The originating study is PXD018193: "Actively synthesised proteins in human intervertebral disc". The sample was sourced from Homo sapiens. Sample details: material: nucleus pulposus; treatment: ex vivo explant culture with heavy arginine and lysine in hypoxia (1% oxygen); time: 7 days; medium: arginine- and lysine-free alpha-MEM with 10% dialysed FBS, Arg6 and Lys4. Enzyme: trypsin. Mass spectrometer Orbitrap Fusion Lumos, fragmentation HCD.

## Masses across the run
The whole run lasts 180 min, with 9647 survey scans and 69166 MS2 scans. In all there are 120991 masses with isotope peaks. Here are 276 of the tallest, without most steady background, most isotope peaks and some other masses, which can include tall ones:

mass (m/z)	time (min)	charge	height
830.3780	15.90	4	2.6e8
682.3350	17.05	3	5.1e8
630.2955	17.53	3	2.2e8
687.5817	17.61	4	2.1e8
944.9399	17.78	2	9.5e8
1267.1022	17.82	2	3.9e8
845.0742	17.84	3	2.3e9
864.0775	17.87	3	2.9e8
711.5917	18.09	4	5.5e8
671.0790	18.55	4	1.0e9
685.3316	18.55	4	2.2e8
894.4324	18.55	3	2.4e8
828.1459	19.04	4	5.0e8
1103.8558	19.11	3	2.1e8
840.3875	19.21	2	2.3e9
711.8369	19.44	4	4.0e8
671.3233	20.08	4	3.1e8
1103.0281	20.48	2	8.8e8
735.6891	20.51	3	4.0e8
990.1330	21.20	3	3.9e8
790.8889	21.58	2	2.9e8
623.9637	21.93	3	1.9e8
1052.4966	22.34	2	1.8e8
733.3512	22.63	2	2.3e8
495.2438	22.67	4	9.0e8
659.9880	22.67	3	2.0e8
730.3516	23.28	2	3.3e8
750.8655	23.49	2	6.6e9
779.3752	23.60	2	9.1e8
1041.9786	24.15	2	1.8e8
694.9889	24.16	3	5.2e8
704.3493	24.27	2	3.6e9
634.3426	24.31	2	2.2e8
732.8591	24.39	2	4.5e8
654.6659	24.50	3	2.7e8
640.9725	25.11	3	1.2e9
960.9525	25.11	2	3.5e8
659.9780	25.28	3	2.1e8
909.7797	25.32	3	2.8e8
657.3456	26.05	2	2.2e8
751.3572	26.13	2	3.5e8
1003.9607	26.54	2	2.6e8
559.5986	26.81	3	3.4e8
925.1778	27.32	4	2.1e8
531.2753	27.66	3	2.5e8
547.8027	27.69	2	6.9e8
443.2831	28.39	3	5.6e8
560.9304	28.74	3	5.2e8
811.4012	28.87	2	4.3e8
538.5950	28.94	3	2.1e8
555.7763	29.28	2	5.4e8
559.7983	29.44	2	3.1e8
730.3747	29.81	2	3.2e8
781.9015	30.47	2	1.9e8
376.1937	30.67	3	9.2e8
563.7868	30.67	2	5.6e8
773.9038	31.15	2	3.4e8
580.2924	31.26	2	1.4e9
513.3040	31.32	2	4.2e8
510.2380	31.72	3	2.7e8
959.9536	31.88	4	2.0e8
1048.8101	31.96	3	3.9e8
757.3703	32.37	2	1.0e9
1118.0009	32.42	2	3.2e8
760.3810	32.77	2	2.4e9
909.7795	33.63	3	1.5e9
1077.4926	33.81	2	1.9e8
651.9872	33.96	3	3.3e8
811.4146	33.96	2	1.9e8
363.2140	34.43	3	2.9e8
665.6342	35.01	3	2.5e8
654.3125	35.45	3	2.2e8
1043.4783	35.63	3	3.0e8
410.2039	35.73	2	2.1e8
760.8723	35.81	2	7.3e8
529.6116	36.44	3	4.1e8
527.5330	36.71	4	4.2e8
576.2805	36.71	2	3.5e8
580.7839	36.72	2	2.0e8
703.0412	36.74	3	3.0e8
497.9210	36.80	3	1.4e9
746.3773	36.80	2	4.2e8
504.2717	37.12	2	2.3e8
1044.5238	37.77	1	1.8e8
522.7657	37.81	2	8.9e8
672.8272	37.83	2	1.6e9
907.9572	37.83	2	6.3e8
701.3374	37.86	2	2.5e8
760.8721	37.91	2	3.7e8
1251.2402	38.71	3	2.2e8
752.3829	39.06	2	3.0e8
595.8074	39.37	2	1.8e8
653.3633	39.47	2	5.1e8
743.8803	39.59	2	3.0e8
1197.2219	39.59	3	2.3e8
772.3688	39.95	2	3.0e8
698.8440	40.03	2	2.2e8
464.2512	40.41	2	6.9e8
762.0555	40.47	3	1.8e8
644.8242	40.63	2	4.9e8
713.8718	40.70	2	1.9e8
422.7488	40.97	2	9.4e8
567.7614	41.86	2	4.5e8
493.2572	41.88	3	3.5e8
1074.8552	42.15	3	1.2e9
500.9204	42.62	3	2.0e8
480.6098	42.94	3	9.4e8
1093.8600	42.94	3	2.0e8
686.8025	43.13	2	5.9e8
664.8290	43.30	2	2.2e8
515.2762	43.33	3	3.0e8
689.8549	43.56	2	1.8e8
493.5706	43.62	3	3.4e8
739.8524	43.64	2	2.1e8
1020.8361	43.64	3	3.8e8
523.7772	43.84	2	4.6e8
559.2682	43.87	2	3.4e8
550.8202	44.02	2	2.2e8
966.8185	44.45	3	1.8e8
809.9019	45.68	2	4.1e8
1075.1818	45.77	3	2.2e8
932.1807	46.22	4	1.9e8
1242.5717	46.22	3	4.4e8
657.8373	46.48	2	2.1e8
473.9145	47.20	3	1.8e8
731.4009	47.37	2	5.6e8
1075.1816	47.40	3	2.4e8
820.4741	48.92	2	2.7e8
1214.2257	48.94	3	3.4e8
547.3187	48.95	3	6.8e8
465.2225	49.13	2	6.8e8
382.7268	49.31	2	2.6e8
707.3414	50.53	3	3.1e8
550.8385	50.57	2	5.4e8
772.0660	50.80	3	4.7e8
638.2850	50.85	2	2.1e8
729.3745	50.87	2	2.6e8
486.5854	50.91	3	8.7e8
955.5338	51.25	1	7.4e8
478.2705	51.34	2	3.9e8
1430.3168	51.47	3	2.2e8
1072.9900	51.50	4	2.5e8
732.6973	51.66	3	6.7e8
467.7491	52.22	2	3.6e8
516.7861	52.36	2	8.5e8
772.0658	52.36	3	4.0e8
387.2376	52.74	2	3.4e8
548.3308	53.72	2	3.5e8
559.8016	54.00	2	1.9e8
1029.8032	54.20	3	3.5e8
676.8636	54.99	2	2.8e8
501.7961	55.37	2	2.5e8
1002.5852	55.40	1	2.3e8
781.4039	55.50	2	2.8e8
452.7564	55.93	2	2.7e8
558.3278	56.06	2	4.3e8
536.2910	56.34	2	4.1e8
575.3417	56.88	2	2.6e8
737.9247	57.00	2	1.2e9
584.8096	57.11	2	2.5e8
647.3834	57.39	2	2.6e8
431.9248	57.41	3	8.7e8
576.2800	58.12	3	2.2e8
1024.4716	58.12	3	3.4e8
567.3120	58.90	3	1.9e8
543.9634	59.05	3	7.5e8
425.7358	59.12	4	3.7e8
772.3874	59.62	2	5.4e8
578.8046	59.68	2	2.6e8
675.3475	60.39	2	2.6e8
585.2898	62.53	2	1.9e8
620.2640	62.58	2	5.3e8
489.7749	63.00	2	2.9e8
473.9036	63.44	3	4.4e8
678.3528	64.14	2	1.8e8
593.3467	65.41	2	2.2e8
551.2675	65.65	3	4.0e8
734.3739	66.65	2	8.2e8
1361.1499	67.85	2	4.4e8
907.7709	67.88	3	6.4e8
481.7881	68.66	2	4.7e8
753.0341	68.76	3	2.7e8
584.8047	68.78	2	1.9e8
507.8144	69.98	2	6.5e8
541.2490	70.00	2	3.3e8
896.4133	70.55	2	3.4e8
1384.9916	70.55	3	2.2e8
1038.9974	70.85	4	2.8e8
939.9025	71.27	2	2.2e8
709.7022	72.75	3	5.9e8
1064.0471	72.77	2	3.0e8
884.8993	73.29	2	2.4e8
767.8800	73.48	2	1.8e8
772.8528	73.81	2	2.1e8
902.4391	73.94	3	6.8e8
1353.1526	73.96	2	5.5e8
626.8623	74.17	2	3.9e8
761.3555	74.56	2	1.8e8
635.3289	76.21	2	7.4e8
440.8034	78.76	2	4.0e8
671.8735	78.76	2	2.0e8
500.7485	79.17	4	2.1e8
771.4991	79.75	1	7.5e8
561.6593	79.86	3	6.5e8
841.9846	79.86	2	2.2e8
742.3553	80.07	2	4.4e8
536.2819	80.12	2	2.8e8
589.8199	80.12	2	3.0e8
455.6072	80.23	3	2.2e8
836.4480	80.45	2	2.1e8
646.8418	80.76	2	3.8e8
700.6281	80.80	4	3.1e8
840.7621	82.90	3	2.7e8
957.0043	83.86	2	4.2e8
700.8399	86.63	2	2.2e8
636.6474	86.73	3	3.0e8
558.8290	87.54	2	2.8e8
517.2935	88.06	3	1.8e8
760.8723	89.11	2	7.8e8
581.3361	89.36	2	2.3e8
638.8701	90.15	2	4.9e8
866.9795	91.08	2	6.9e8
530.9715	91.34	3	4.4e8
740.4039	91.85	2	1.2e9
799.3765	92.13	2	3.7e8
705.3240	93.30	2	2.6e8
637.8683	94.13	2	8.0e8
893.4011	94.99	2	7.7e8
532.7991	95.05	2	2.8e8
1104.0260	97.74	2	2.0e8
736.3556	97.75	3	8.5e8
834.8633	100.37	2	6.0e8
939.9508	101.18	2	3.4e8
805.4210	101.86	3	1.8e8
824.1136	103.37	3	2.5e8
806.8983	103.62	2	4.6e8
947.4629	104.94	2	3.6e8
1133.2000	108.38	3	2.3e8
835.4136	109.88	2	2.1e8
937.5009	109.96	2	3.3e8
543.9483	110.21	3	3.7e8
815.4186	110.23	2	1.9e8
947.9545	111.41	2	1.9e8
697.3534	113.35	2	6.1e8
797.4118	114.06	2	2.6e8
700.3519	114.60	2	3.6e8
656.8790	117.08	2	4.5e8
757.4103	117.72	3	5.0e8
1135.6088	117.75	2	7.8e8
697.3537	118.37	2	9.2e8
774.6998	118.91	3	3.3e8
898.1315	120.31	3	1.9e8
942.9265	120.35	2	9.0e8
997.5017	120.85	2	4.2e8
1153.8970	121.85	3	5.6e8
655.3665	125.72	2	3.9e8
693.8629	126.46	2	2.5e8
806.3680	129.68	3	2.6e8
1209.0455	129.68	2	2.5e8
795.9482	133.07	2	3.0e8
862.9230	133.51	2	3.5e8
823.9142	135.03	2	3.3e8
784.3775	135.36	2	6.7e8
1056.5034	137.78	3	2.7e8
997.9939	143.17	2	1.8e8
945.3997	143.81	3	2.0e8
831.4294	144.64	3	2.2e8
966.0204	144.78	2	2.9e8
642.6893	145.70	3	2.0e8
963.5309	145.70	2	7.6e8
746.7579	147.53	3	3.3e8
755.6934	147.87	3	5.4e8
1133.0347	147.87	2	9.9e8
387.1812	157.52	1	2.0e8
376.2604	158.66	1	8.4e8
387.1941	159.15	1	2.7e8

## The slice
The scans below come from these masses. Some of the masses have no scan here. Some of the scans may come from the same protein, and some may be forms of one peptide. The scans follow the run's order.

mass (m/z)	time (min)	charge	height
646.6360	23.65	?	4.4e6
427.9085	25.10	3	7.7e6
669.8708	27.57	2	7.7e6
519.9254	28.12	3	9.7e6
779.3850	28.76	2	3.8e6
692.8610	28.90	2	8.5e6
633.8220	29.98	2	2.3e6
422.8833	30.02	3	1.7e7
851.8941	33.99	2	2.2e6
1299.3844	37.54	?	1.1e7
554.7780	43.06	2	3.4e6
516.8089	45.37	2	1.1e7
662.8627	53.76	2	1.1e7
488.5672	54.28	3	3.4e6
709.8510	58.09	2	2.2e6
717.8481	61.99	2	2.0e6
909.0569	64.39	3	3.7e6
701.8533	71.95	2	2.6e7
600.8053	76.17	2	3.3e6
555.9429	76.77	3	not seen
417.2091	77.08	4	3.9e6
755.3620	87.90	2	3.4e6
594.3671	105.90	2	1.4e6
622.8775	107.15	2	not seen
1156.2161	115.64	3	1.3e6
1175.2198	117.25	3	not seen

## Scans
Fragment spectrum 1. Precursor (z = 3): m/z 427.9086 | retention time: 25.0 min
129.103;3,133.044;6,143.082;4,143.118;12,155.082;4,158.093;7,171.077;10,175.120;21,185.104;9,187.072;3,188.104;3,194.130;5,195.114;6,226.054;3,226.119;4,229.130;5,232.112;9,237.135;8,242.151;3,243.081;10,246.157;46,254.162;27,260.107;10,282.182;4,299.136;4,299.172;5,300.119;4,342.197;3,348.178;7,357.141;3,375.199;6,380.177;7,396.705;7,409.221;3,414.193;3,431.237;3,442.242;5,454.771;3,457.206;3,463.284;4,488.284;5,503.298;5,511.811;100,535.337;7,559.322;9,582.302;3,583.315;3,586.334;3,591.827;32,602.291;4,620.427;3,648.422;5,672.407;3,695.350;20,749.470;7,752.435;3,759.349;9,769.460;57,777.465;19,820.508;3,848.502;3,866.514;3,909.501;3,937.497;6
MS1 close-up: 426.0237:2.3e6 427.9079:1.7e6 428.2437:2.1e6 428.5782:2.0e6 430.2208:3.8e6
Peak identities: 175.120 = y1, 246.157 = y2, 375.199 = y3, 188.104 = y3^2, 488.284 = y4, 559.322 = y5, 672.407 = y6, 769.460 = y7, 463.284 = y8^2, 511.811 = y9^2, 591.827 = y10^2, 260.107 = b2, 158.093 = y1-17, 229.130 = y2-17, 752.435 = y7-17, 454.771 = y8-17^2, 503.298 = y9-17^2, 583.315 = y10-17^2, 232.112 = a2, 254.162 = int(PR), 282.182 = int(PLA), 414.193 = int(C(cam)PR), 535.337 = int(PRPLA), 648.422 = int(PRPLAL), 133.044 = imm(C(cam))
Best hit: VC(cam)PRPLALEAR [almost certain, 99%]
Source protein: Cartilage intermediate layer protein 2 (CILP2, Q8IUL8)

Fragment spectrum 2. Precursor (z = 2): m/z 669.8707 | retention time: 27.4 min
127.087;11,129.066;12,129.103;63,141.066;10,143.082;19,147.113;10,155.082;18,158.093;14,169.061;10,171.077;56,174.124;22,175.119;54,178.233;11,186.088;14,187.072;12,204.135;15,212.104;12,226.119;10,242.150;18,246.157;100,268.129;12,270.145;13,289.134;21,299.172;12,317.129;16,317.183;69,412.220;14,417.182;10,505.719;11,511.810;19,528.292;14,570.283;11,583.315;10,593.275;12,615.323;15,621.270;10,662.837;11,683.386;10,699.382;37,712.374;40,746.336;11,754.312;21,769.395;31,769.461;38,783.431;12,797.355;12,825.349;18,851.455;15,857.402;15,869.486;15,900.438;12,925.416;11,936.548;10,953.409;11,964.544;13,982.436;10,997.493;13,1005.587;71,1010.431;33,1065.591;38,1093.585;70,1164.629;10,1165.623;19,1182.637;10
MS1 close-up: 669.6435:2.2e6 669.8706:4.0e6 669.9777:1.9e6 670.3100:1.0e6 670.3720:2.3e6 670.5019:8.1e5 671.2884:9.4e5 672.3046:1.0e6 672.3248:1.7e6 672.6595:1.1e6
Compared with scan 1, this peptide measures about 57.02 Da heavier. Recurring here: that scan's y1, y2, y7 and y9^2. Moved by the same mass: scan 1's b2 to 317.129.
Peak identities: 175.119 = y1, 246.157 = y2, 769.461 = y7, 511.810 = y9^2, 1182.637 = y10, 317.129 = b2, 570.283 = b4, 851.455 = b7, 964.544 = b8, 1093.585 = b9, 1164.629 = b10, 158.093 = y1-17, 1005.587 = y9-17, 1165.623 = y10-17, 583.315 = y10-17^2, 129.103 = a1, 289.134 = a2, 936.548 = a8, 1065.591 = a9
Best hit: (cam)-VC(cam)PRPLALEAR [more likely than not, 70%] / something else [less likely, 30%]
Source protein: Cartilage intermediate layer protein 2 (CILP2, Q8IUL8), if the peptide is right

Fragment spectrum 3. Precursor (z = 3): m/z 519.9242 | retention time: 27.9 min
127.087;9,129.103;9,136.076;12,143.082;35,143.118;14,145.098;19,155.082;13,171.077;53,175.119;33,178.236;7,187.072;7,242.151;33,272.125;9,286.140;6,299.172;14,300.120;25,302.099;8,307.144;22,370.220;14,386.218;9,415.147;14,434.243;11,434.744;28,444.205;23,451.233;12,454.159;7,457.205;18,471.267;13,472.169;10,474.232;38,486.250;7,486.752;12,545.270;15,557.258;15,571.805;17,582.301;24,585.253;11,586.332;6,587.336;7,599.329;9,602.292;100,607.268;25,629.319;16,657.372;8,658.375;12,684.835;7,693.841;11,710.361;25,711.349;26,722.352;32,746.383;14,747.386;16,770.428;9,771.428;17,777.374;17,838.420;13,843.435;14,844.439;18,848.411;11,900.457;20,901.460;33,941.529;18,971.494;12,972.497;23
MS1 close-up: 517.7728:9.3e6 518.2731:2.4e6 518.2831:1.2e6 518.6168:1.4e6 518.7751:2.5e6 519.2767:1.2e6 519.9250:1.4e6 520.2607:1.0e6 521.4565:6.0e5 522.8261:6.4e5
Peak identities: 307.144 = y2, 444.205 = y3, 607.268 = y4, 777.374 = y6, 848.411 = y7, 370.220 = b3, 582.301 = b5, 710.361 = b6, 838.420 = b8, 129.103 = y1-18, 136.076 = imm(Y)
Best hit: (carb)-GLRPDQAGIYHC(cam)K [more likely than not, 80%] / something else [less likely, 20%]
Source protein: Cartilage intermediate layer protein 2 (CILP2, Q8IUL8), if the peptide is right

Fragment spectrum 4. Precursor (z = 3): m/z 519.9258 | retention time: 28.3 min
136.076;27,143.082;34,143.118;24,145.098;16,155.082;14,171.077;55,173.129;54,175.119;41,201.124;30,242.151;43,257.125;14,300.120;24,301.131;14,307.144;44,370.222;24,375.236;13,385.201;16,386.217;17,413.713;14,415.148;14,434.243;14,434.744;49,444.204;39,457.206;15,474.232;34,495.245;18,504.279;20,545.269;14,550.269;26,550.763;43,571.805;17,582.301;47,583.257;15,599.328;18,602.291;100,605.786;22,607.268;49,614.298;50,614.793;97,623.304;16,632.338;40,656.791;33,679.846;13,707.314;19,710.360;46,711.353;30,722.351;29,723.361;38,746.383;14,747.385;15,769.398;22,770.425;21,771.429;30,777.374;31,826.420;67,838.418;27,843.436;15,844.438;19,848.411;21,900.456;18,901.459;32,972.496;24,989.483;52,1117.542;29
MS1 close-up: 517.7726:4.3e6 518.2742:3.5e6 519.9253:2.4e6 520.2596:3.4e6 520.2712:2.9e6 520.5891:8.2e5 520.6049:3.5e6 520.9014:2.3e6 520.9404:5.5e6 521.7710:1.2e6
Peak identities: 307.144 = y2, 444.204 = y3, 607.268 = y4, 777.374 = y6, 848.411 = y7, 370.222 = b3, 582.301 = b5, 710.360 = b6, 838.418 = b8, 136.076 = imm(Y)
Best hit: (carb)-GLRPDQAGIYHC(cam)K [more likely than not, 80%] / something else [less likely, 20%]
Source protein: Cartilage intermediate layer protein 2 (CILP2, Q8IUL8), if the peptide is right

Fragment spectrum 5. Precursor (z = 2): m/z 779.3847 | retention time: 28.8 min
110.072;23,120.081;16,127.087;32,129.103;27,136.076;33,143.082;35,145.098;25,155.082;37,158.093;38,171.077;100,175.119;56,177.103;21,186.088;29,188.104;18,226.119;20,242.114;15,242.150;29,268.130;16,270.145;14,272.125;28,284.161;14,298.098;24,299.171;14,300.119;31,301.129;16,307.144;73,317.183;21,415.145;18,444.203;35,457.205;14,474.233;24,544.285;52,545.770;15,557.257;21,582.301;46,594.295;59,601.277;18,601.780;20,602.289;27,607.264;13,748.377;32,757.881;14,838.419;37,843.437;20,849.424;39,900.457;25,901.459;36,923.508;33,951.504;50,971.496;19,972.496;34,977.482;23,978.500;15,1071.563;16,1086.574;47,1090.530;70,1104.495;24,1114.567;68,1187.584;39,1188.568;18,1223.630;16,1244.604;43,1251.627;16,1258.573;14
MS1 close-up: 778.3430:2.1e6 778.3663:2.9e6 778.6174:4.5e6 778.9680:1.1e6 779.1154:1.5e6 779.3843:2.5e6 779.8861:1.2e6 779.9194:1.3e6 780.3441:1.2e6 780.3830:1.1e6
Peak identities: 307.144 = y2, 444.203 = y3, 607.264 = y4, 582.301 = b5, 838.419 = b8, 951.504 = b9, 1114.567 = b10, 1251.627 = b11, 129.103 = y1-18, 923.508 = a9, 1086.574 = a10, 1223.630 = a11, 242.150 = int(AGI), 110.072 = imm(H), 136.076 = imm(Y)
Best hit: (carb)-GLRPDQAGIYHC(cam)K [about even, 40%] / something else [about even, 60%]
Source protein: Cartilage intermediate layer protein 2 (CILP2, Q8IUL8), if the peptide is right

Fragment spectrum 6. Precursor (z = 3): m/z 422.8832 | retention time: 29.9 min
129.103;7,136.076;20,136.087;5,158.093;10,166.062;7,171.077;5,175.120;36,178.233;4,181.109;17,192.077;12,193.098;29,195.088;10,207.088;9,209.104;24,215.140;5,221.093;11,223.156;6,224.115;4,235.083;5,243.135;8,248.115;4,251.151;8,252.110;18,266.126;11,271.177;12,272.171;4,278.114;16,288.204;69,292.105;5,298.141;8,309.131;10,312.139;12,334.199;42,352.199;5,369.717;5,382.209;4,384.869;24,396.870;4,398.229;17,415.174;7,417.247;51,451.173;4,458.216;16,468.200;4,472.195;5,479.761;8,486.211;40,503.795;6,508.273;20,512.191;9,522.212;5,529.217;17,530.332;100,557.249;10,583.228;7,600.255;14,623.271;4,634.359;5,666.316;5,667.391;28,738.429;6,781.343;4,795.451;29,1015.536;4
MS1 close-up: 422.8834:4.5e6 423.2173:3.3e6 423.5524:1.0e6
Peak identities: 175.120 = y1, 288.204 = y2, 417.247 = y3, 530.332 = y4, 667.391 = y5, 334.199 = y5^2, 738.429 = y6, 369.717 = y6^2, 795.451 = y7, 398.229 = y7^2, 479.761 = y8^2, 1015.536 = y9, 508.273 = y9^2, 384.869 = y10^3, 252.110 = b2, 309.131 = b3, 472.195 = b4, 529.217 = b5, 600.255 = b6, 158.093 = y1-17, 271.177 = y2-17, 224.115 = a2, 181.109 = int(AH-28), 193.098 = int(GY-28), 195.088 = int(HG), 209.104 = int(AH), 215.140 = int(LE-28), 221.093 = int(GY), 223.156 = int(HL-28), 243.135 = int(LE), 251.151 = int(HL), 266.126 = int(GAH), 278.114 = int(GYG), 415.174 = int(HGYG), 136.076 = imm(Y)
Best hit: (carb)-AHGYGAHLELR [highly likely, 85%] / something else [less likely, 15%]
Source protein: Cartilage intermediate layer protein 2 (CILP2, Q8IUL8)

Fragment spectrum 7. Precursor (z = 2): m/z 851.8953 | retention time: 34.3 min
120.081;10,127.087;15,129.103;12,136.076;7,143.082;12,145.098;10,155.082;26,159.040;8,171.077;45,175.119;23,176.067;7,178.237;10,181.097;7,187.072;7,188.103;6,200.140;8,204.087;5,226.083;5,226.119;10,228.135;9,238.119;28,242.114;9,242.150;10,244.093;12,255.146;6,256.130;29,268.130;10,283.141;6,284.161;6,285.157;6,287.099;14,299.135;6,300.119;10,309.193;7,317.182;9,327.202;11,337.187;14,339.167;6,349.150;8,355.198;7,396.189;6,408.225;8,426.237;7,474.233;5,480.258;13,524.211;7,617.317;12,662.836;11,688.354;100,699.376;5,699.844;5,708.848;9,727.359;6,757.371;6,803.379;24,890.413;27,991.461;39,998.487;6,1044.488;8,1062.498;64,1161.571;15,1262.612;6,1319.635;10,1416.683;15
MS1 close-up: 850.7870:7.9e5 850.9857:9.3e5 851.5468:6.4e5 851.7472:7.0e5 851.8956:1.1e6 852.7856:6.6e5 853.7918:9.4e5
Peak identities: 175.119 = y1, 480.258 = y4, 617.317 = y5, 688.354 = y6, 803.379 = y7, 890.413 = y8, 991.461 = y9, 1062.498 = y10, 1161.571 = y11, 1262.612 = y12, 1319.635 = y13, 1416.683 = y14, 708.848 = y14^2, 159.040 = b1, 287.099 = b2, 1044.488 = y10-18, 699.844 = y14-18^2, 524.211 = b5-18, 127.087 = int(PG-28), 155.082 = int(PG), 187.072 = int(DA), 226.119 = int(QP), 238.119 = int(PGT-18), 256.130 = int(PGT), 283.141 = int(QPG), 355.198 = int(PGTV), 426.237 = int(PGTVA), 120.081 = imm(F)
Best hit: (carb)-DQPGTVATSDAHGTFR [highly likely, 90%]
Source protein: Cartilage intermediate layer protein 2 (CILP2, Q8IUL8)

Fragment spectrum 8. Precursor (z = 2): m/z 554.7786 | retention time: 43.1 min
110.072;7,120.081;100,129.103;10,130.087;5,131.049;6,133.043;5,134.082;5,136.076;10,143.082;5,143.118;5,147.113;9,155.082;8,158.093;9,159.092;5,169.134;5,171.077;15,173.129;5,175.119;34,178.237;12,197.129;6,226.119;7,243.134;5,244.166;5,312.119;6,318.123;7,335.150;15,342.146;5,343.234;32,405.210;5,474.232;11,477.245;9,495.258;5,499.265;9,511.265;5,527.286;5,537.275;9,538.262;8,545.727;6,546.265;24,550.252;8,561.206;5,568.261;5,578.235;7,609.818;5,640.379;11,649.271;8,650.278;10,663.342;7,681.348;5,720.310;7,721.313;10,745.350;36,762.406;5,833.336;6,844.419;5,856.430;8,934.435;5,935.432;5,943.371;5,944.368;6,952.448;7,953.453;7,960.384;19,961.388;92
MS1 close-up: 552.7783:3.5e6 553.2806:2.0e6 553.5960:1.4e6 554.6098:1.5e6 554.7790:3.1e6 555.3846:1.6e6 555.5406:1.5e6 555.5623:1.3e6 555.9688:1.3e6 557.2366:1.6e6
Peak identities: -
Best hit: none found

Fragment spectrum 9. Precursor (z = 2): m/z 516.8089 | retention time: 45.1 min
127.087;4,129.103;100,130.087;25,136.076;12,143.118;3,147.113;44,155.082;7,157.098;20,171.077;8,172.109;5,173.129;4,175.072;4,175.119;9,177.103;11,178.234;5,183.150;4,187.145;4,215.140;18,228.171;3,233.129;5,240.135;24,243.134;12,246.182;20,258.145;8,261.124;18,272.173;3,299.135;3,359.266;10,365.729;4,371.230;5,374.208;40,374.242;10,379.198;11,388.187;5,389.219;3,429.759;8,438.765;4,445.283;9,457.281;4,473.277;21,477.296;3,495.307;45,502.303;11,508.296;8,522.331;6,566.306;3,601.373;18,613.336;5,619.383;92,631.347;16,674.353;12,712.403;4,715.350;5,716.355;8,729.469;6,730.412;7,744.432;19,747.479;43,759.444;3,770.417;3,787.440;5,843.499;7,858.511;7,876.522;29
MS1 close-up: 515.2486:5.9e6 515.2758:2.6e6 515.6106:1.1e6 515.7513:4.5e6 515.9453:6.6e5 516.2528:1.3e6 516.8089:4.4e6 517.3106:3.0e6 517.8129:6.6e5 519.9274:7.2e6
Peak identities: 147.113 = y1, 246.182 = y2, 359.266 = y3, 522.331 = y4, 619.383 = y5, 747.479 = y6, 374.242 = y6^2, 876.522 = y7, 438.765 = y7^2, 157.098 = b1, 674.353 = b5, 787.440 = b6, 130.087 = y1-17, 228.171 = y2-18, 365.729 = y6-17^2, 858.511 = y7-18, 429.759 = y7-18^2, 770.417 = b6-17, 129.103 = a1, 258.145 = a2, 759.444 = a6, 508.296 = precursor-17^2, 233.129 = int(PY-28), 261.124 = int(PY), 374.208 = int(PYL), 389.219 = int(KPY), 473.277 = int(PYLV), 502.303 = int(KPYL), 136.076 = imm(Y)
Best hit: (carb)-LEKPYLVK [highly likely, 90%]
Source protein: Cartilage intermediate layer protein 2 (CILP2, Q8IUL8)

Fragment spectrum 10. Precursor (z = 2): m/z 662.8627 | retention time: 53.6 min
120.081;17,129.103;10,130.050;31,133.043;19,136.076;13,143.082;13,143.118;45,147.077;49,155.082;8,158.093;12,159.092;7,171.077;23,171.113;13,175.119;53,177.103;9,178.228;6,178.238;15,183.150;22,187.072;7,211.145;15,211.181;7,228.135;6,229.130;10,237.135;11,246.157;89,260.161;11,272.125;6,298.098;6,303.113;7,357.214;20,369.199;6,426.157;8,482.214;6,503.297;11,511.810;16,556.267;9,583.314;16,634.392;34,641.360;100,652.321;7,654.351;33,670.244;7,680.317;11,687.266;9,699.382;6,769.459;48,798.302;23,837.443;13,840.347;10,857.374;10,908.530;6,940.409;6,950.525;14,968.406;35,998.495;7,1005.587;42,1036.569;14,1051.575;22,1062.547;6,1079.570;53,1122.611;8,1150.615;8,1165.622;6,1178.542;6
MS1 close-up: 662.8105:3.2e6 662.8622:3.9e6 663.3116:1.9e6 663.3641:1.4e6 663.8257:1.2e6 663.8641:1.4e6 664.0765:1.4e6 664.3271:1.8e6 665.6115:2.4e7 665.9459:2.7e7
Against scan 1, the neutral mass is about 43.01 Da heavier. Recurring here: scan 1's y1, y2, y7 and y9^2. Shifted by that mass: scan 1's b2 to 303.113.
Peak identities: 175.119 = y1, 246.157 = y2, 769.459 = y7, 511.810 = y9^2, 143.082 = b1, 303.113 = b2, 556.267 = b4, 837.443 = b7, 950.525 = b8, 1079.570 = b9, 1150.615 = b10, 158.093 = y1-17, 229.130 = y2-17, 908.530 = y8-17, 1005.587 = y9-17, 503.297 = y9-17^2, 1165.622 = y10-17, 583.314 = y10-17^2, 1062.547 = b9-17, 1051.575 = a9, 1122.611 = a10, 654.351 = precursor-17^2, 133.043 = imm(C(cam))
Best hit: (carb)-VC(cam)PRPLALEAR [highly likely, 85%] / something else [less likely, 15%]
Source protein: Cartilage intermediate layer protein 2 (CILP2, Q8IUL8)

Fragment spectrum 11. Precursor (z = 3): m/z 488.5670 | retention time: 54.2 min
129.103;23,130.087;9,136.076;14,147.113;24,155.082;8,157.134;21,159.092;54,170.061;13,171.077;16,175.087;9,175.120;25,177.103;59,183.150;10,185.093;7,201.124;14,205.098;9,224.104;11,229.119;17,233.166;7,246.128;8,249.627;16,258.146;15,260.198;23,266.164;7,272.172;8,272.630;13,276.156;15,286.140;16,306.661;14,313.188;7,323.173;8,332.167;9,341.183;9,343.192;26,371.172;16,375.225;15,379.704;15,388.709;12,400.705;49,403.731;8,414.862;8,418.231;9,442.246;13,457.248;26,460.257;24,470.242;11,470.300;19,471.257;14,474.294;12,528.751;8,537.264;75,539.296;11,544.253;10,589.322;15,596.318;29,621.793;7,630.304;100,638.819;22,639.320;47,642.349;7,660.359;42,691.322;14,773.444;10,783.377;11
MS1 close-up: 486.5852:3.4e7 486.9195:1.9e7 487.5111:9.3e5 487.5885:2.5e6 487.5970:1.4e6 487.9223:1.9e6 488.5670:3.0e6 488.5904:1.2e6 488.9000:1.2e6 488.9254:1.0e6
Peak identities: 175.120 = y1, 272.172 = y2, 343.192 = y5^2, 400.705 = y6^2, 457.248 = y7^2, 537.264 = y8^2, 630.304 = y9^2, 205.098 = b2, 783.377 = y6-17, 528.751 = y8-17^2, 621.793 = y9-17^2, 177.103 = a2, 159.092 = imm(W)
Best hit: GFWC(cam)LN(deam)REQPR [highly likely, 95%] / GFWC(cam)LNREQ(deam)PR [less likely, 5%]
Localization is not certain.
Source protein: Cartilage intermediate layer protein 2 (CILP2, Q8IUL8)

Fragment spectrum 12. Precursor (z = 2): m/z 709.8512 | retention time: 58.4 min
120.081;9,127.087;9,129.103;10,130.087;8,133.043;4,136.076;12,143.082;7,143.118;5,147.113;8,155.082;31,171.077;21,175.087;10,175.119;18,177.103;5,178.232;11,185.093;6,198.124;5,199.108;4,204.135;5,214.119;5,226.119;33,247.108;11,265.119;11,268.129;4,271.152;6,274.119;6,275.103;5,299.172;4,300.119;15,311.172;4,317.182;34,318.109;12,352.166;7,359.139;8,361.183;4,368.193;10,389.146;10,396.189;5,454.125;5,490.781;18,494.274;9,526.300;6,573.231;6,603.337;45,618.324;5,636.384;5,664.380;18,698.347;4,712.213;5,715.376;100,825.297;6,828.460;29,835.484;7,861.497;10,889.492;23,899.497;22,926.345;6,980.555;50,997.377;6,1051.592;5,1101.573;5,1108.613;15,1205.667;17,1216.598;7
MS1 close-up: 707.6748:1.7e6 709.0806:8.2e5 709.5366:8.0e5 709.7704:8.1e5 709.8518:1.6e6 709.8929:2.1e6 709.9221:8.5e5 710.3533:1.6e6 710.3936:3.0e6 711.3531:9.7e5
Peak identities: 175.119 = y1, 361.183 = y3, 618.324 = y6, 715.376 = y7, 828.460 = y8, 899.497 = y9, 1101.573 = y10, 1216.598 = y11, 698.347 = y7-17, 185.093 = b2-18, 300.119 = b3-18, 573.231 = b5-18, 389.146 = int(DW(ox)A)
Best hit: TTDW(ox)ALPSAVGER [highly likely, 90%]
Source protein: Cartilage intermediate layer protein 2 (CILP2, Q8IUL8)

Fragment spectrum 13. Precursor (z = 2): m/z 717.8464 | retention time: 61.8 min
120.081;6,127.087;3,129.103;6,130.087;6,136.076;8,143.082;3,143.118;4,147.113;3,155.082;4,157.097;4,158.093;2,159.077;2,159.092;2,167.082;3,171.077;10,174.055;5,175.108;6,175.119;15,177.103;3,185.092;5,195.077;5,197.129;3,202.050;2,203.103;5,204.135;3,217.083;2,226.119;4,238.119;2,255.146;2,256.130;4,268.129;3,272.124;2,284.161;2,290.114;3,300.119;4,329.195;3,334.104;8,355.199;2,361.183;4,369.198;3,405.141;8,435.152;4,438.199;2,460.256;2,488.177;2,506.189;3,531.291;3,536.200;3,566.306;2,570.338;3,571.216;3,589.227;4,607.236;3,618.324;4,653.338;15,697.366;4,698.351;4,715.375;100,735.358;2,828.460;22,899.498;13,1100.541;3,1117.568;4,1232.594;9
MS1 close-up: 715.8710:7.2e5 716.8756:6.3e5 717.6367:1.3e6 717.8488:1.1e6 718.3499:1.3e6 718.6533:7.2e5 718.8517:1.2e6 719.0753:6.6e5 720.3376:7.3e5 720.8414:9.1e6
Against scan 12, the neutral mass is about 15.99 Da heavier. The peaks in common include scan 12's y1, y3, y6, y7, y8 and y9. Moved by the same mass: scan 12's y10 to 1117.568, y11 to 1232.594.
Peak identities: 175.119 = y1, 361.183 = y3, 460.256 = y4, 531.291 = y5, 618.324 = y6, 715.375 = y7, 828.460 = y8, 899.498 = y9, 1117.568 = y10, 1232.594 = y11, 203.103 = b2, 536.200 = b4, 607.236 = b5, 158.093 = y1-17, 697.366 = y7-18, 698.351 = y7-17, 1100.541 = y10-17, 185.092 = b2-18, 300.119 = b3-18, 589.227 = b5-18, 175.108 = a2, 129.103 = int(VG-28), 157.097 = int(VG), 159.077 = int(SA), 217.083 = int(TD), 238.119 = int(PSA-18), 256.130 = int(PSA), 290.114 = int(W(diox)A), 334.104 = int(DW(diox)), 355.199 = int(PSAV), 405.141 = int(DW(diox)A), 435.152 = int(TDW(diox)), 506.189 = int(TDW(diox)A), 159.092 = imm(W)
Best hit: TTDW(diox)ALPSAVGER [highly likely, 90%]
Source protein: Cartilage intermediate layer protein 2 (CILP2, Q8IUL8)

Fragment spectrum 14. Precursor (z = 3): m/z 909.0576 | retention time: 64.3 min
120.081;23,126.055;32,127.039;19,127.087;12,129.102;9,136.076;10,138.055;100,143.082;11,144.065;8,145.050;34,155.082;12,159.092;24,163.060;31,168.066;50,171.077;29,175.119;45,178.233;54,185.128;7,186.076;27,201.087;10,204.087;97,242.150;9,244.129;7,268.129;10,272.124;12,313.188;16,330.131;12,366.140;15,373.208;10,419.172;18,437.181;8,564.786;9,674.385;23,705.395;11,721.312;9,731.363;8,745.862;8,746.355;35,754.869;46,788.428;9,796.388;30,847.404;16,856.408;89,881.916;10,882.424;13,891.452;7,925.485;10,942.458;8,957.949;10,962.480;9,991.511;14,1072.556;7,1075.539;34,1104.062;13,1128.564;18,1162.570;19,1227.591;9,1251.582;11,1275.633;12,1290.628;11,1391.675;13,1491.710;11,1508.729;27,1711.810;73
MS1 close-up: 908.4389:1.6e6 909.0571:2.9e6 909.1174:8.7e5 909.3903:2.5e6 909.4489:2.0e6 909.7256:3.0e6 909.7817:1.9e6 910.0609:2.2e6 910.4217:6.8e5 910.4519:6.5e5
Peak identities: 175.119 = y1, 674.385 = y6, 788.428 = y7, 925.485 = y8, 1072.556 = y9, 437.181 = b3, 721.312 = b5, 419.172 = b3-18, 138.055 = ox HexNAc fragment, 144.065 = ox HexNAc fragment, 168.066 = ox HexNAc-2H2O, 186.076 = ox HexNAc-H2O, 204.087 = ox HexNAc, 366.140 = ox HexHexNAc, 754.869 = Y0^2, 856.408 = Y1^2, 957.949 = Y2^2, 1508.729 = Y0, 1711.810 = Y1, 120.081 = imm(F), 136.076 = imm(Y), 159.092 = imm(W)
Best hit: YSWFHN(HexNAc2Hex5)GTLLDR [highly likely, 90%]
Source protein: Cartilage intermediate layer protein 2 (CILP2, Q8IUL8)

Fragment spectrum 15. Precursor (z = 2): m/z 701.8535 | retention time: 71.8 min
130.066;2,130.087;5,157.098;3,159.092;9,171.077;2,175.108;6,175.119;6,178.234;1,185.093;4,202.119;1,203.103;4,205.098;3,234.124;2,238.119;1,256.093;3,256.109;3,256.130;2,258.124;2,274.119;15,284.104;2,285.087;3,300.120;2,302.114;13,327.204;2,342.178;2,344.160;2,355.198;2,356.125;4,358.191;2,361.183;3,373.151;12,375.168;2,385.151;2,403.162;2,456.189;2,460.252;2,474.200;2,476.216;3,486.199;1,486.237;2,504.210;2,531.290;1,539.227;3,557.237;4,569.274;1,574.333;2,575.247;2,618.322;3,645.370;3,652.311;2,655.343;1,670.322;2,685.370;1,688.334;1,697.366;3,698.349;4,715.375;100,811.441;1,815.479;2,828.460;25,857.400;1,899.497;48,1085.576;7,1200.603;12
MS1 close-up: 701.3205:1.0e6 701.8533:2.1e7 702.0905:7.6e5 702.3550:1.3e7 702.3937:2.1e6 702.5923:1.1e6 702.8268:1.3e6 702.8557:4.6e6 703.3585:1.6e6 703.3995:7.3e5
Compared with scan 12, this peptide measures about 16.00 Da lighter. Shared peaks include scan 12's y1, y3, y6, y7, y8 and y9. Shifted by that mass: that scan's y10 to 1085.576, y11 to 1200.603.
Peak identities: 175.119 = y1, 361.183 = y3, 460.252 = y4, 531.290 = y5, 618.322 = y6, 715.375 = y7, 358.191 = y7^2, 828.460 = y8, 899.497 = y9, 1085.576 = y10, 1200.603 = y11, 203.103 = b2, 504.210 = b4, 575.247 = b5, 688.334 = b6, 344.160 = y3-17, 697.366 = y7-18, 698.349 = y7-17, 185.093 = b2-18, 300.120 = b3-18, 486.199 = b4-18, 557.237 = b5-18, 670.322 = b6-18, 175.108 = a2, 476.216 = a4, 157.098 = int(VG), 238.119 = int(PSA-18), 256.130 = int(PSA), 258.124 = int(WA), 274.119 = int(DW-28), 302.114 = int(DW), 355.198 = int(PSAV), 373.151 = int(DWA), 385.151 = int(TDW-18), 403.162 = int(TDW), 474.200 = int(TDWA), 486.237 = int(DWAL), 159.092 = imm(W)
Best hit: TTDWALPSAVGER [almost certain, 99%]
Source protein: Cartilage intermediate layer protein 2 (CILP2, Q8IUL8)

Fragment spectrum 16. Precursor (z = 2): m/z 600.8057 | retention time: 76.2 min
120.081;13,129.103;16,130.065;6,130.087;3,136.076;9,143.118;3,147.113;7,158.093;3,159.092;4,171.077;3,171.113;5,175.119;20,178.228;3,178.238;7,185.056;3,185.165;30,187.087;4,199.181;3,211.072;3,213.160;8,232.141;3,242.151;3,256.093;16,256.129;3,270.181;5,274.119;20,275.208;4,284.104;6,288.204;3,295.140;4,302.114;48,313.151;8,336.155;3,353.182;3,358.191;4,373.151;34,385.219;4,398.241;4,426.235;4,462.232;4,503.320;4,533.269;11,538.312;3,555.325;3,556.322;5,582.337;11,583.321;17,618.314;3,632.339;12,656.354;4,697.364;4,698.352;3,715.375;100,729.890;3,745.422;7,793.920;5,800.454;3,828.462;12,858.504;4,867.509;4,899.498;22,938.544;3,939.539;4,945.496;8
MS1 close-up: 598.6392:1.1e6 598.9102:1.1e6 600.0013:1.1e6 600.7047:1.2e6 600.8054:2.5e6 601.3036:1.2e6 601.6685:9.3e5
Compared with scan 15, this peptide measures about 202.10 Da lighter. The peaks in common include scan 15's y1, y7, y7^2, y8 and y9. Shifted by that mass: that scan's b4 to 302.114 (b2 here), b5 to 373.151 (b3 here).
Peak identities: 175.119 = y1, 715.375 = y7, 358.191 = y7^2, 828.462 = y8, 899.498 = y9, 302.114 = b2, 373.151 = b3, 158.093 = y1-17, 697.364 = y7-18, 698.352 = y7-17, 284.104 = b2-18, 274.119 = a2, 143.118 = int(AV-28), 171.113 = int(AV), 256.129 = int(PSA), 159.092 = imm(W)
Best hit: DWALPSAVGER [almost certain, 99%]
Source protein: Cartilage intermediate layer protein 2 (CILP2, Q8IUL8)

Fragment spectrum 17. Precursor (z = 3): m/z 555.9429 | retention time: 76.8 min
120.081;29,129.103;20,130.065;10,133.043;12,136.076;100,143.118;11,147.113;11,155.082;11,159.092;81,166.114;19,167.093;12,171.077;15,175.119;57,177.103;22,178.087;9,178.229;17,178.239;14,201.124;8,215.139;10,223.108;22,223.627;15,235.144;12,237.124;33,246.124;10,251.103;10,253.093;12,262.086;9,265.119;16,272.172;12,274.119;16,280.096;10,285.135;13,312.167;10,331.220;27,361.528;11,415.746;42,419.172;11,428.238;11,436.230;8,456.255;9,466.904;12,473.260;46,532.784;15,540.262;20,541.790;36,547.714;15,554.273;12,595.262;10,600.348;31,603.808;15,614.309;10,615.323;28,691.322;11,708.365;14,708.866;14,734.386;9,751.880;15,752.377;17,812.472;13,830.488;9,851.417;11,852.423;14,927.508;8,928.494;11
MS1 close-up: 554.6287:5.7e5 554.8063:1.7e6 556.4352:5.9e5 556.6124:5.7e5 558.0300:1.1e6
Peak identities: 175.119 = y1, 331.220 = y2, 166.114 = y2^2, 223.627 = y3^2, 830.488 = y7, 415.746 = y7^2, 473.260 = y8^2, 541.790 = y9^2, 615.323 = y10^2, 708.365 = y11^2, 751.880 = y12^2, 251.103 = b2, 428.238 = y3-18, 812.472 = y7-18, 927.508 = y8-18, 928.494 = y8-17, 532.784 = y9-18^2, 419.172 = b3-18, 223.108 = a2, 215.139 = int(TL), 246.124 = int(SW-28), 253.093 = int(HN(deam)), 274.119 = int(SW), 285.135 = int(FH), 120.081 = imm(F), 136.076 = imm(Y), 159.092 = imm(W), 708.866 = y11^2+i, 752.377 = y12^2+i
Best hit: YSWFHN(deam)GTLLDRR [almost certain, 99%]
Source protein: Cartilage intermediate layer protein 2 (CILP2, Q8IUL8)

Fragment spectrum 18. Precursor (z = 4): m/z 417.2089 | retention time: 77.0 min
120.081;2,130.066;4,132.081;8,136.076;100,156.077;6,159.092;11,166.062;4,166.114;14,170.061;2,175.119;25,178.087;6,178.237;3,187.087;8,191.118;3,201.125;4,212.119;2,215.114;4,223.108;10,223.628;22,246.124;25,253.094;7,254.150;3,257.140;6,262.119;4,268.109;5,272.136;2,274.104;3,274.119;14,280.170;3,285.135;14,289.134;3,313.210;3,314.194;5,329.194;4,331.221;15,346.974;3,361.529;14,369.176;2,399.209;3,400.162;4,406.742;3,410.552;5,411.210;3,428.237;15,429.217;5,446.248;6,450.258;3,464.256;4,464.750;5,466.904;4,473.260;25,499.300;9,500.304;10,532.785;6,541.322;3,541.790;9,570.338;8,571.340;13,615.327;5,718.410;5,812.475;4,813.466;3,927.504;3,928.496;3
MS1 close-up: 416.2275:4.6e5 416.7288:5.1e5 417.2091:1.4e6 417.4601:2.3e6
The same neutral mass as scan 17, at another charge and at about the same time. Shared peaks include that scan's y1, y2, y2^2, y3^2, y8^2, y9^2 and y10^2.
Peak identities: 175.119 = y1, 331.221 = y2, 166.114 = y2^2, 446.248 = y3, 223.628 = y3^2, 280.170 = y4^2, 473.260 = y8^2, 541.790 = y9^2, 361.529 = y9^3, 615.327 = y10^2, 410.552 = y10^3, 313.210 = y2-18, 314.194 = y2-17, 428.237 = y3-18, 215.114 = y3-17^2, 541.322 = y4-18, 812.475 = y7-18, 813.466 = y7-17, 406.742 = y7-18^2, 927.504 = y8-18, 928.496 = y8-17, 464.256 = y8-18^2, 464.750 = y8-17^2, 532.785 = y9-18^2, 223.108 = a2, 246.124 = int(SW-28), 253.094 = int(HN(deam)), 257.140 = int(FH-28), 272.136 = int(DR), 274.104 = int(N(deam)GT), 274.119 = int(SW), 285.135 = int(FH), 400.162 = int(FHN(deam)), 120.081 = imm(F), 136.076 = imm(Y), 159.092 = imm(W)
Best hit: YSWFHN(deam)GTLLDRR [almost certain, 98%]
Source protein: Cartilage intermediate layer protein 2 (CILP2, Q8IUL8)

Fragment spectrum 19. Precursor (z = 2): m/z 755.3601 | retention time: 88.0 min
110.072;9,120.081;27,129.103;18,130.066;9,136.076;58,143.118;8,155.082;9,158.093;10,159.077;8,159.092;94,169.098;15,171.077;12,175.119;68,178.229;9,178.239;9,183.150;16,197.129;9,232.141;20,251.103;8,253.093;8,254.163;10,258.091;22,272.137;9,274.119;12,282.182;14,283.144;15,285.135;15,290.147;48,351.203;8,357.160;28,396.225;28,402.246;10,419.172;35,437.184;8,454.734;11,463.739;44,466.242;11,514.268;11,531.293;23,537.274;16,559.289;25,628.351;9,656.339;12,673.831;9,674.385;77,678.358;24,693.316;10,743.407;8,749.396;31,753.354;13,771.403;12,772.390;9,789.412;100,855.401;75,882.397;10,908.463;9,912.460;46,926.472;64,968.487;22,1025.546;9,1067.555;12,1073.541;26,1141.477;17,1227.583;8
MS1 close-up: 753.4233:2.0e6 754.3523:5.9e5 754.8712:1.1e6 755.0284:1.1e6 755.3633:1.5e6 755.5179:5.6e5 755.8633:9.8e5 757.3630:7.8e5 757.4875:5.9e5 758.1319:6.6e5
Against scan 18, this peptide measures about 156.10 Da lighter. The peaks in common include scan 18's y1. Shifted by that mass, divided by the ion's charge: scan 18's y3 to 290.147 (y2 here), y9^2 to 463.739 (y8^2 here), y10^2 to 537.274 (y9^2 here).
Peak identities: 175.119 = y1, 290.147 = y2, 674.385 = y6, 789.412 = y7, 926.472 = y8, 463.739 = y8^2, 1073.541 = y9, 537.274 = y9^2, 673.831 = y11^2, 251.103 = b2, 437.184 = b3, 158.093 = y1-17, 272.137 = y2-18, 771.403 = y7-18, 772.390 = y7-17, 908.463 = y8-18, 454.734 = y8-18^2, 419.172 = b3-18, 159.077 = int(GT), 253.093 = int(HN(deam)), 274.119 = int(SW), 285.135 = int(FH), 110.072 = imm(H), 120.081 = imm(F), 136.076 = imm(Y), 159.092 = imm(W)
Best hit: YSWFHN(deam)GTLLDR [almost certain, 99%]
Source protein: Cartilage intermediate layer protein 2 (CILP2, Q8IUL8)

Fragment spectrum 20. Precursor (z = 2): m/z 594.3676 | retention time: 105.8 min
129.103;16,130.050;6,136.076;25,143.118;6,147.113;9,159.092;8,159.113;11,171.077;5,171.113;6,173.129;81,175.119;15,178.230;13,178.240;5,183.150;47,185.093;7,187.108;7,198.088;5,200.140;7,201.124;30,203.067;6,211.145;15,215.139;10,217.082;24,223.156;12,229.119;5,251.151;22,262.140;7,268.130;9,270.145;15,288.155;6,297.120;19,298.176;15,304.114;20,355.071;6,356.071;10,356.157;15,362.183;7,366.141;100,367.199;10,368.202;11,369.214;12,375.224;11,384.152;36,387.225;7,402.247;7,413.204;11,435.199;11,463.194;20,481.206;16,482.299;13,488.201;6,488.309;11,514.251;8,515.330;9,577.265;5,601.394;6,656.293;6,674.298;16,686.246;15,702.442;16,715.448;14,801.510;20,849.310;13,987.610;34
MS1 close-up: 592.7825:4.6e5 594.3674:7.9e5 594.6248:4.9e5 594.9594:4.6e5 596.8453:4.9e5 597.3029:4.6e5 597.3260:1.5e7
Peak identities: 147.113 = y1, 262.140 = y2, 375.224 = y3, 488.309 = y4, 601.394 = y5, 702.442 = y6, 801.510 = y7, 987.610 = y9, 201.124 = b2, 288.155 = b3, 387.225 = b4, 129.103 = y1-18, 270.145 = b3-18, 369.214 = b4-18, 173.129 = a2
Best hit: SISVVTIILDK [almost certain, 99%]
Source protein: Cartilage intermediate layer protein 2 (CILP2, Q8IUL8)

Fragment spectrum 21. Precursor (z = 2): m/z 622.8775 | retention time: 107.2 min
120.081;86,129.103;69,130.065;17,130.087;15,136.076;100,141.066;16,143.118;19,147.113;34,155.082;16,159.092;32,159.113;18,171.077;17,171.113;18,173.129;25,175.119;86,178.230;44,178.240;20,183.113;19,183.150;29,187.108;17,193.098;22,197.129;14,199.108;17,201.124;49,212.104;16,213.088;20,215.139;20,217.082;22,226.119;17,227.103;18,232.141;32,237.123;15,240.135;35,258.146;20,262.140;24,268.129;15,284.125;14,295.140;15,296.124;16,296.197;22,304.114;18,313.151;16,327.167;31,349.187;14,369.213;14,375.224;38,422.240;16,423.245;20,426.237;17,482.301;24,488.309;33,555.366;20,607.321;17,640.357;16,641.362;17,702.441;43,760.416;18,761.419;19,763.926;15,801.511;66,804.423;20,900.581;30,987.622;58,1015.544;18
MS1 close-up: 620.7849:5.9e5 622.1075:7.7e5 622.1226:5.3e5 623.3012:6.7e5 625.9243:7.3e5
Against scan 20, this peptide measures about 57.02 Da heavier. Shared peaks include that scan's y1, y2, y3, y4, y6 and y7. Moved by the same mass: that scan's b2 to 258.146 (b3 here).
Peak identities: 147.113 = y1, 262.140 = y2, 375.224 = y3, 488.309 = y4, 702.441 = y6, 801.511 = y7, 900.581 = y8, 258.146 = b3, 129.103 = y1-18, 130.087 = y1-17, 240.135 = b3-18, 327.167 = b4-18, 426.237 = b5-18
Best hit: GSISVVTIILDK [almost certain, 99%]
Source protein: Cartilage intermediate layer protein 2 (CILP2, Q8IUL8)

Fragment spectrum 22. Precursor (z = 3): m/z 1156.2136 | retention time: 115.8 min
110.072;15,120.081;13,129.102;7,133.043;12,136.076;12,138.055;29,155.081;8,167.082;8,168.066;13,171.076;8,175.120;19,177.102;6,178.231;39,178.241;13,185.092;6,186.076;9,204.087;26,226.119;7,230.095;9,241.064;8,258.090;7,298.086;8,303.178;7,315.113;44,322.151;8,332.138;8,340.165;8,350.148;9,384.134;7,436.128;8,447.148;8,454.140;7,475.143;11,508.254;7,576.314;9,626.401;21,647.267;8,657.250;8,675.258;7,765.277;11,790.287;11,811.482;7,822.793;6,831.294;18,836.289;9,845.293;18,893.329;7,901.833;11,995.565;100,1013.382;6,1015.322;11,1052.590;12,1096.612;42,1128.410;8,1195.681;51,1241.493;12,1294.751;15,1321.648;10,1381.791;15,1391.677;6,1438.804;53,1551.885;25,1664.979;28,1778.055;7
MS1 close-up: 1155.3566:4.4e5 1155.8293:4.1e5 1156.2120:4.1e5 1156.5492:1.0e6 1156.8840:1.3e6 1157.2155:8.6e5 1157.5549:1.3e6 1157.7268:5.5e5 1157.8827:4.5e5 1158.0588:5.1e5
Peak identities: 175.120 = y1, 303.178 = y3, 626.401 = y6, 811.482 = y8, 995.565 = y10, 1096.612 = y11, 1195.681 = y12, 1294.751 = y13, 1381.791 = y14, 1438.804 = y15, 1551.885 = y16, 1664.979 = y17, 1778.055 = y18, 258.090 = b2, 315.113 = b3, 475.143 = b4, 675.258 = b6, 790.287 = b7, 845.293 = b14^2, 901.833 = b15^2, 657.250 = b6-18, 836.289 = b14-18^2, 133.043 = a1, 230.095 = a2, 447.148 = a4, 647.267 = a6, 155.081 = int(PG), 167.082 = int(PS-18), 185.092 = int(PS), 226.119 = int(QP), 350.148 = int(PDH), 576.314 = int(PDHIL), 110.072 = imm(H)
Best hit: C(cam)PGC(cam)SLDTC(cam)EC(cam)PDHILLGSVVTPSGQPLLGAR [almost certain, 99%]
Source protein: Cartilage intermediate layer protein 2 (CILP2, Q8IUL8)

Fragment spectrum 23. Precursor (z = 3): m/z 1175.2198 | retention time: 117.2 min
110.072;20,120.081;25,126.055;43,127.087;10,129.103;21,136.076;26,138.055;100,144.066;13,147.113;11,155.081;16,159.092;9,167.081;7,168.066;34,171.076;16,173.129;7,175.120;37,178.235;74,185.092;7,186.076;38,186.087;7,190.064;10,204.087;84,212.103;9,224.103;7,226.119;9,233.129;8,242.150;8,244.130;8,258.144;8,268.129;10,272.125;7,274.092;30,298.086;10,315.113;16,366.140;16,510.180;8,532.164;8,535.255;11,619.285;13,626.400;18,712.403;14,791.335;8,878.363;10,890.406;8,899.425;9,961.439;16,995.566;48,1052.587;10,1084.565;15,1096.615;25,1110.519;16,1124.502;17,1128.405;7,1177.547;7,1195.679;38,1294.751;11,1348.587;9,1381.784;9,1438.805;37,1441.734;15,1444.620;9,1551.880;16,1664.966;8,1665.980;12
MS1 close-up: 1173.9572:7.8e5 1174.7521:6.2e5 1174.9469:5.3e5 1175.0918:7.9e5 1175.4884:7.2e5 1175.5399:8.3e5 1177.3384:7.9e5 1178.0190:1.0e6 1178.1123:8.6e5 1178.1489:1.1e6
Peak identities: 175.120 = y1, 626.400 = y6, 995.566 = y10, 1096.615 = y11, 1195.679 = y12, 1294.751 = y13, 1381.784 = y14, 1438.805 = y15, 1551.880 = y16, 1664.966 = y17, 315.113 = b2, 532.164 = b4, 190.064 = a1, 226.119 = int(GSV-18), 242.150 = int(LGA), 244.130 = int(GSV), 258.144 = int(LGS), 510.180 = int(C(cam)PDH), 110.072 = imm(H), 1665.980 = y17+i
Best hit: (cam)-C(cam)PGC(cam)SLDTC(cam)EC(cam)PDHILLGSVVTPSGQPLLGAR [less likely, 20%] / C(cam)PGC(cam)SLDTC(cam)EC(cam)PDH(cam)ILLGSVVTPSGQPLLGAR [less likely, 5%] / something else [more likely than not, 75%]
Localization is not certain.
Source protein: Cartilage intermediate layer protein 2 (CILP2, Q8IUL8), if the peptide is right

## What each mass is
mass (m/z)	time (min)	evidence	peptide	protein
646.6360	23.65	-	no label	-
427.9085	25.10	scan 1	VC(cam)PRPLALEAR	CILP2
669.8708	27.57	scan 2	(cam)-VC(cam)PRPLALEAR (uncertain)	CILP2, if the peptide is right
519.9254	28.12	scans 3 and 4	(carb)-GLRPDQAGIYHC(cam)K (uncertain)	CILP2, if the peptide is right
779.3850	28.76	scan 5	(carb)-GLRPDQAGIYHC(cam)K (only a guess)	CILP2, if the peptide is right
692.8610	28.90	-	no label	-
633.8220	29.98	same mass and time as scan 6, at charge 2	(carb)-AHGYGAHLELR	CILP2
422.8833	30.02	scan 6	(carb)-AHGYGAHLELR	CILP2
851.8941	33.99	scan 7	(carb)-DQPGTVATSDAHGTFR	CILP2
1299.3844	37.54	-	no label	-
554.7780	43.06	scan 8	no label	-
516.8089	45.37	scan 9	(carb)-LEKPYLVK	CILP2
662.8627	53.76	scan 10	(carb)-VC(cam)PRPLALEAR	CILP2
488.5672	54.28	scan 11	GFWC(cam)LN(deam)REQPR (site uncertain)	CILP2
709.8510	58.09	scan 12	TTDW(ox)ALPSAVGER	CILP2
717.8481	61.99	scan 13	TTDW(diox)ALPSAVGER	CILP2
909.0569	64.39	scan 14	YSWFHN(HexNAc2Hex5)GTLLDR	CILP2
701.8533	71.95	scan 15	TTDWALPSAVGER	CILP2
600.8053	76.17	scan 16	DWALPSAVGER	CILP2
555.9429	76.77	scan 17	YSWFHN(deam)GTLLDRR	CILP2
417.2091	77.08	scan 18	YSWFHN(deam)GTLLDRR	CILP2
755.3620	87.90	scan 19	YSWFHN(deam)GTLLDR	CILP2
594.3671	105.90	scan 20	SISVVTIILDK	CILP2
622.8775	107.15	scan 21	GSISVVTIILDK	CILP2
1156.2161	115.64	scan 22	C(cam)PGC(cam)SLDTC(cam)EC(cam)PDHILLGSVVTPSGQPLLGAR	CILP2
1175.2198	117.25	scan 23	(cam)-C(cam)PGC(cam)SLDTC(cam)EC(cam)PDHILLGSVVTPSGQPLLGAR (only a guess)	CILP2, if the peptide is right

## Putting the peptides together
- Scans 1, 6, 7, 9, 10, 11, 12, 13, 14, 15, 16, 17, 18, 19, 20, 21 and 22: 12 peptides of Cartilage intermediate layer protein 2 (CILP2, Q8IUL8). These scans cover residues 89-112, 120-130, 196-227, 232-247, 277-296 and 324-347 of its 1156 residues. Scans 2, 3, 4, 5 and 23 may belong here too.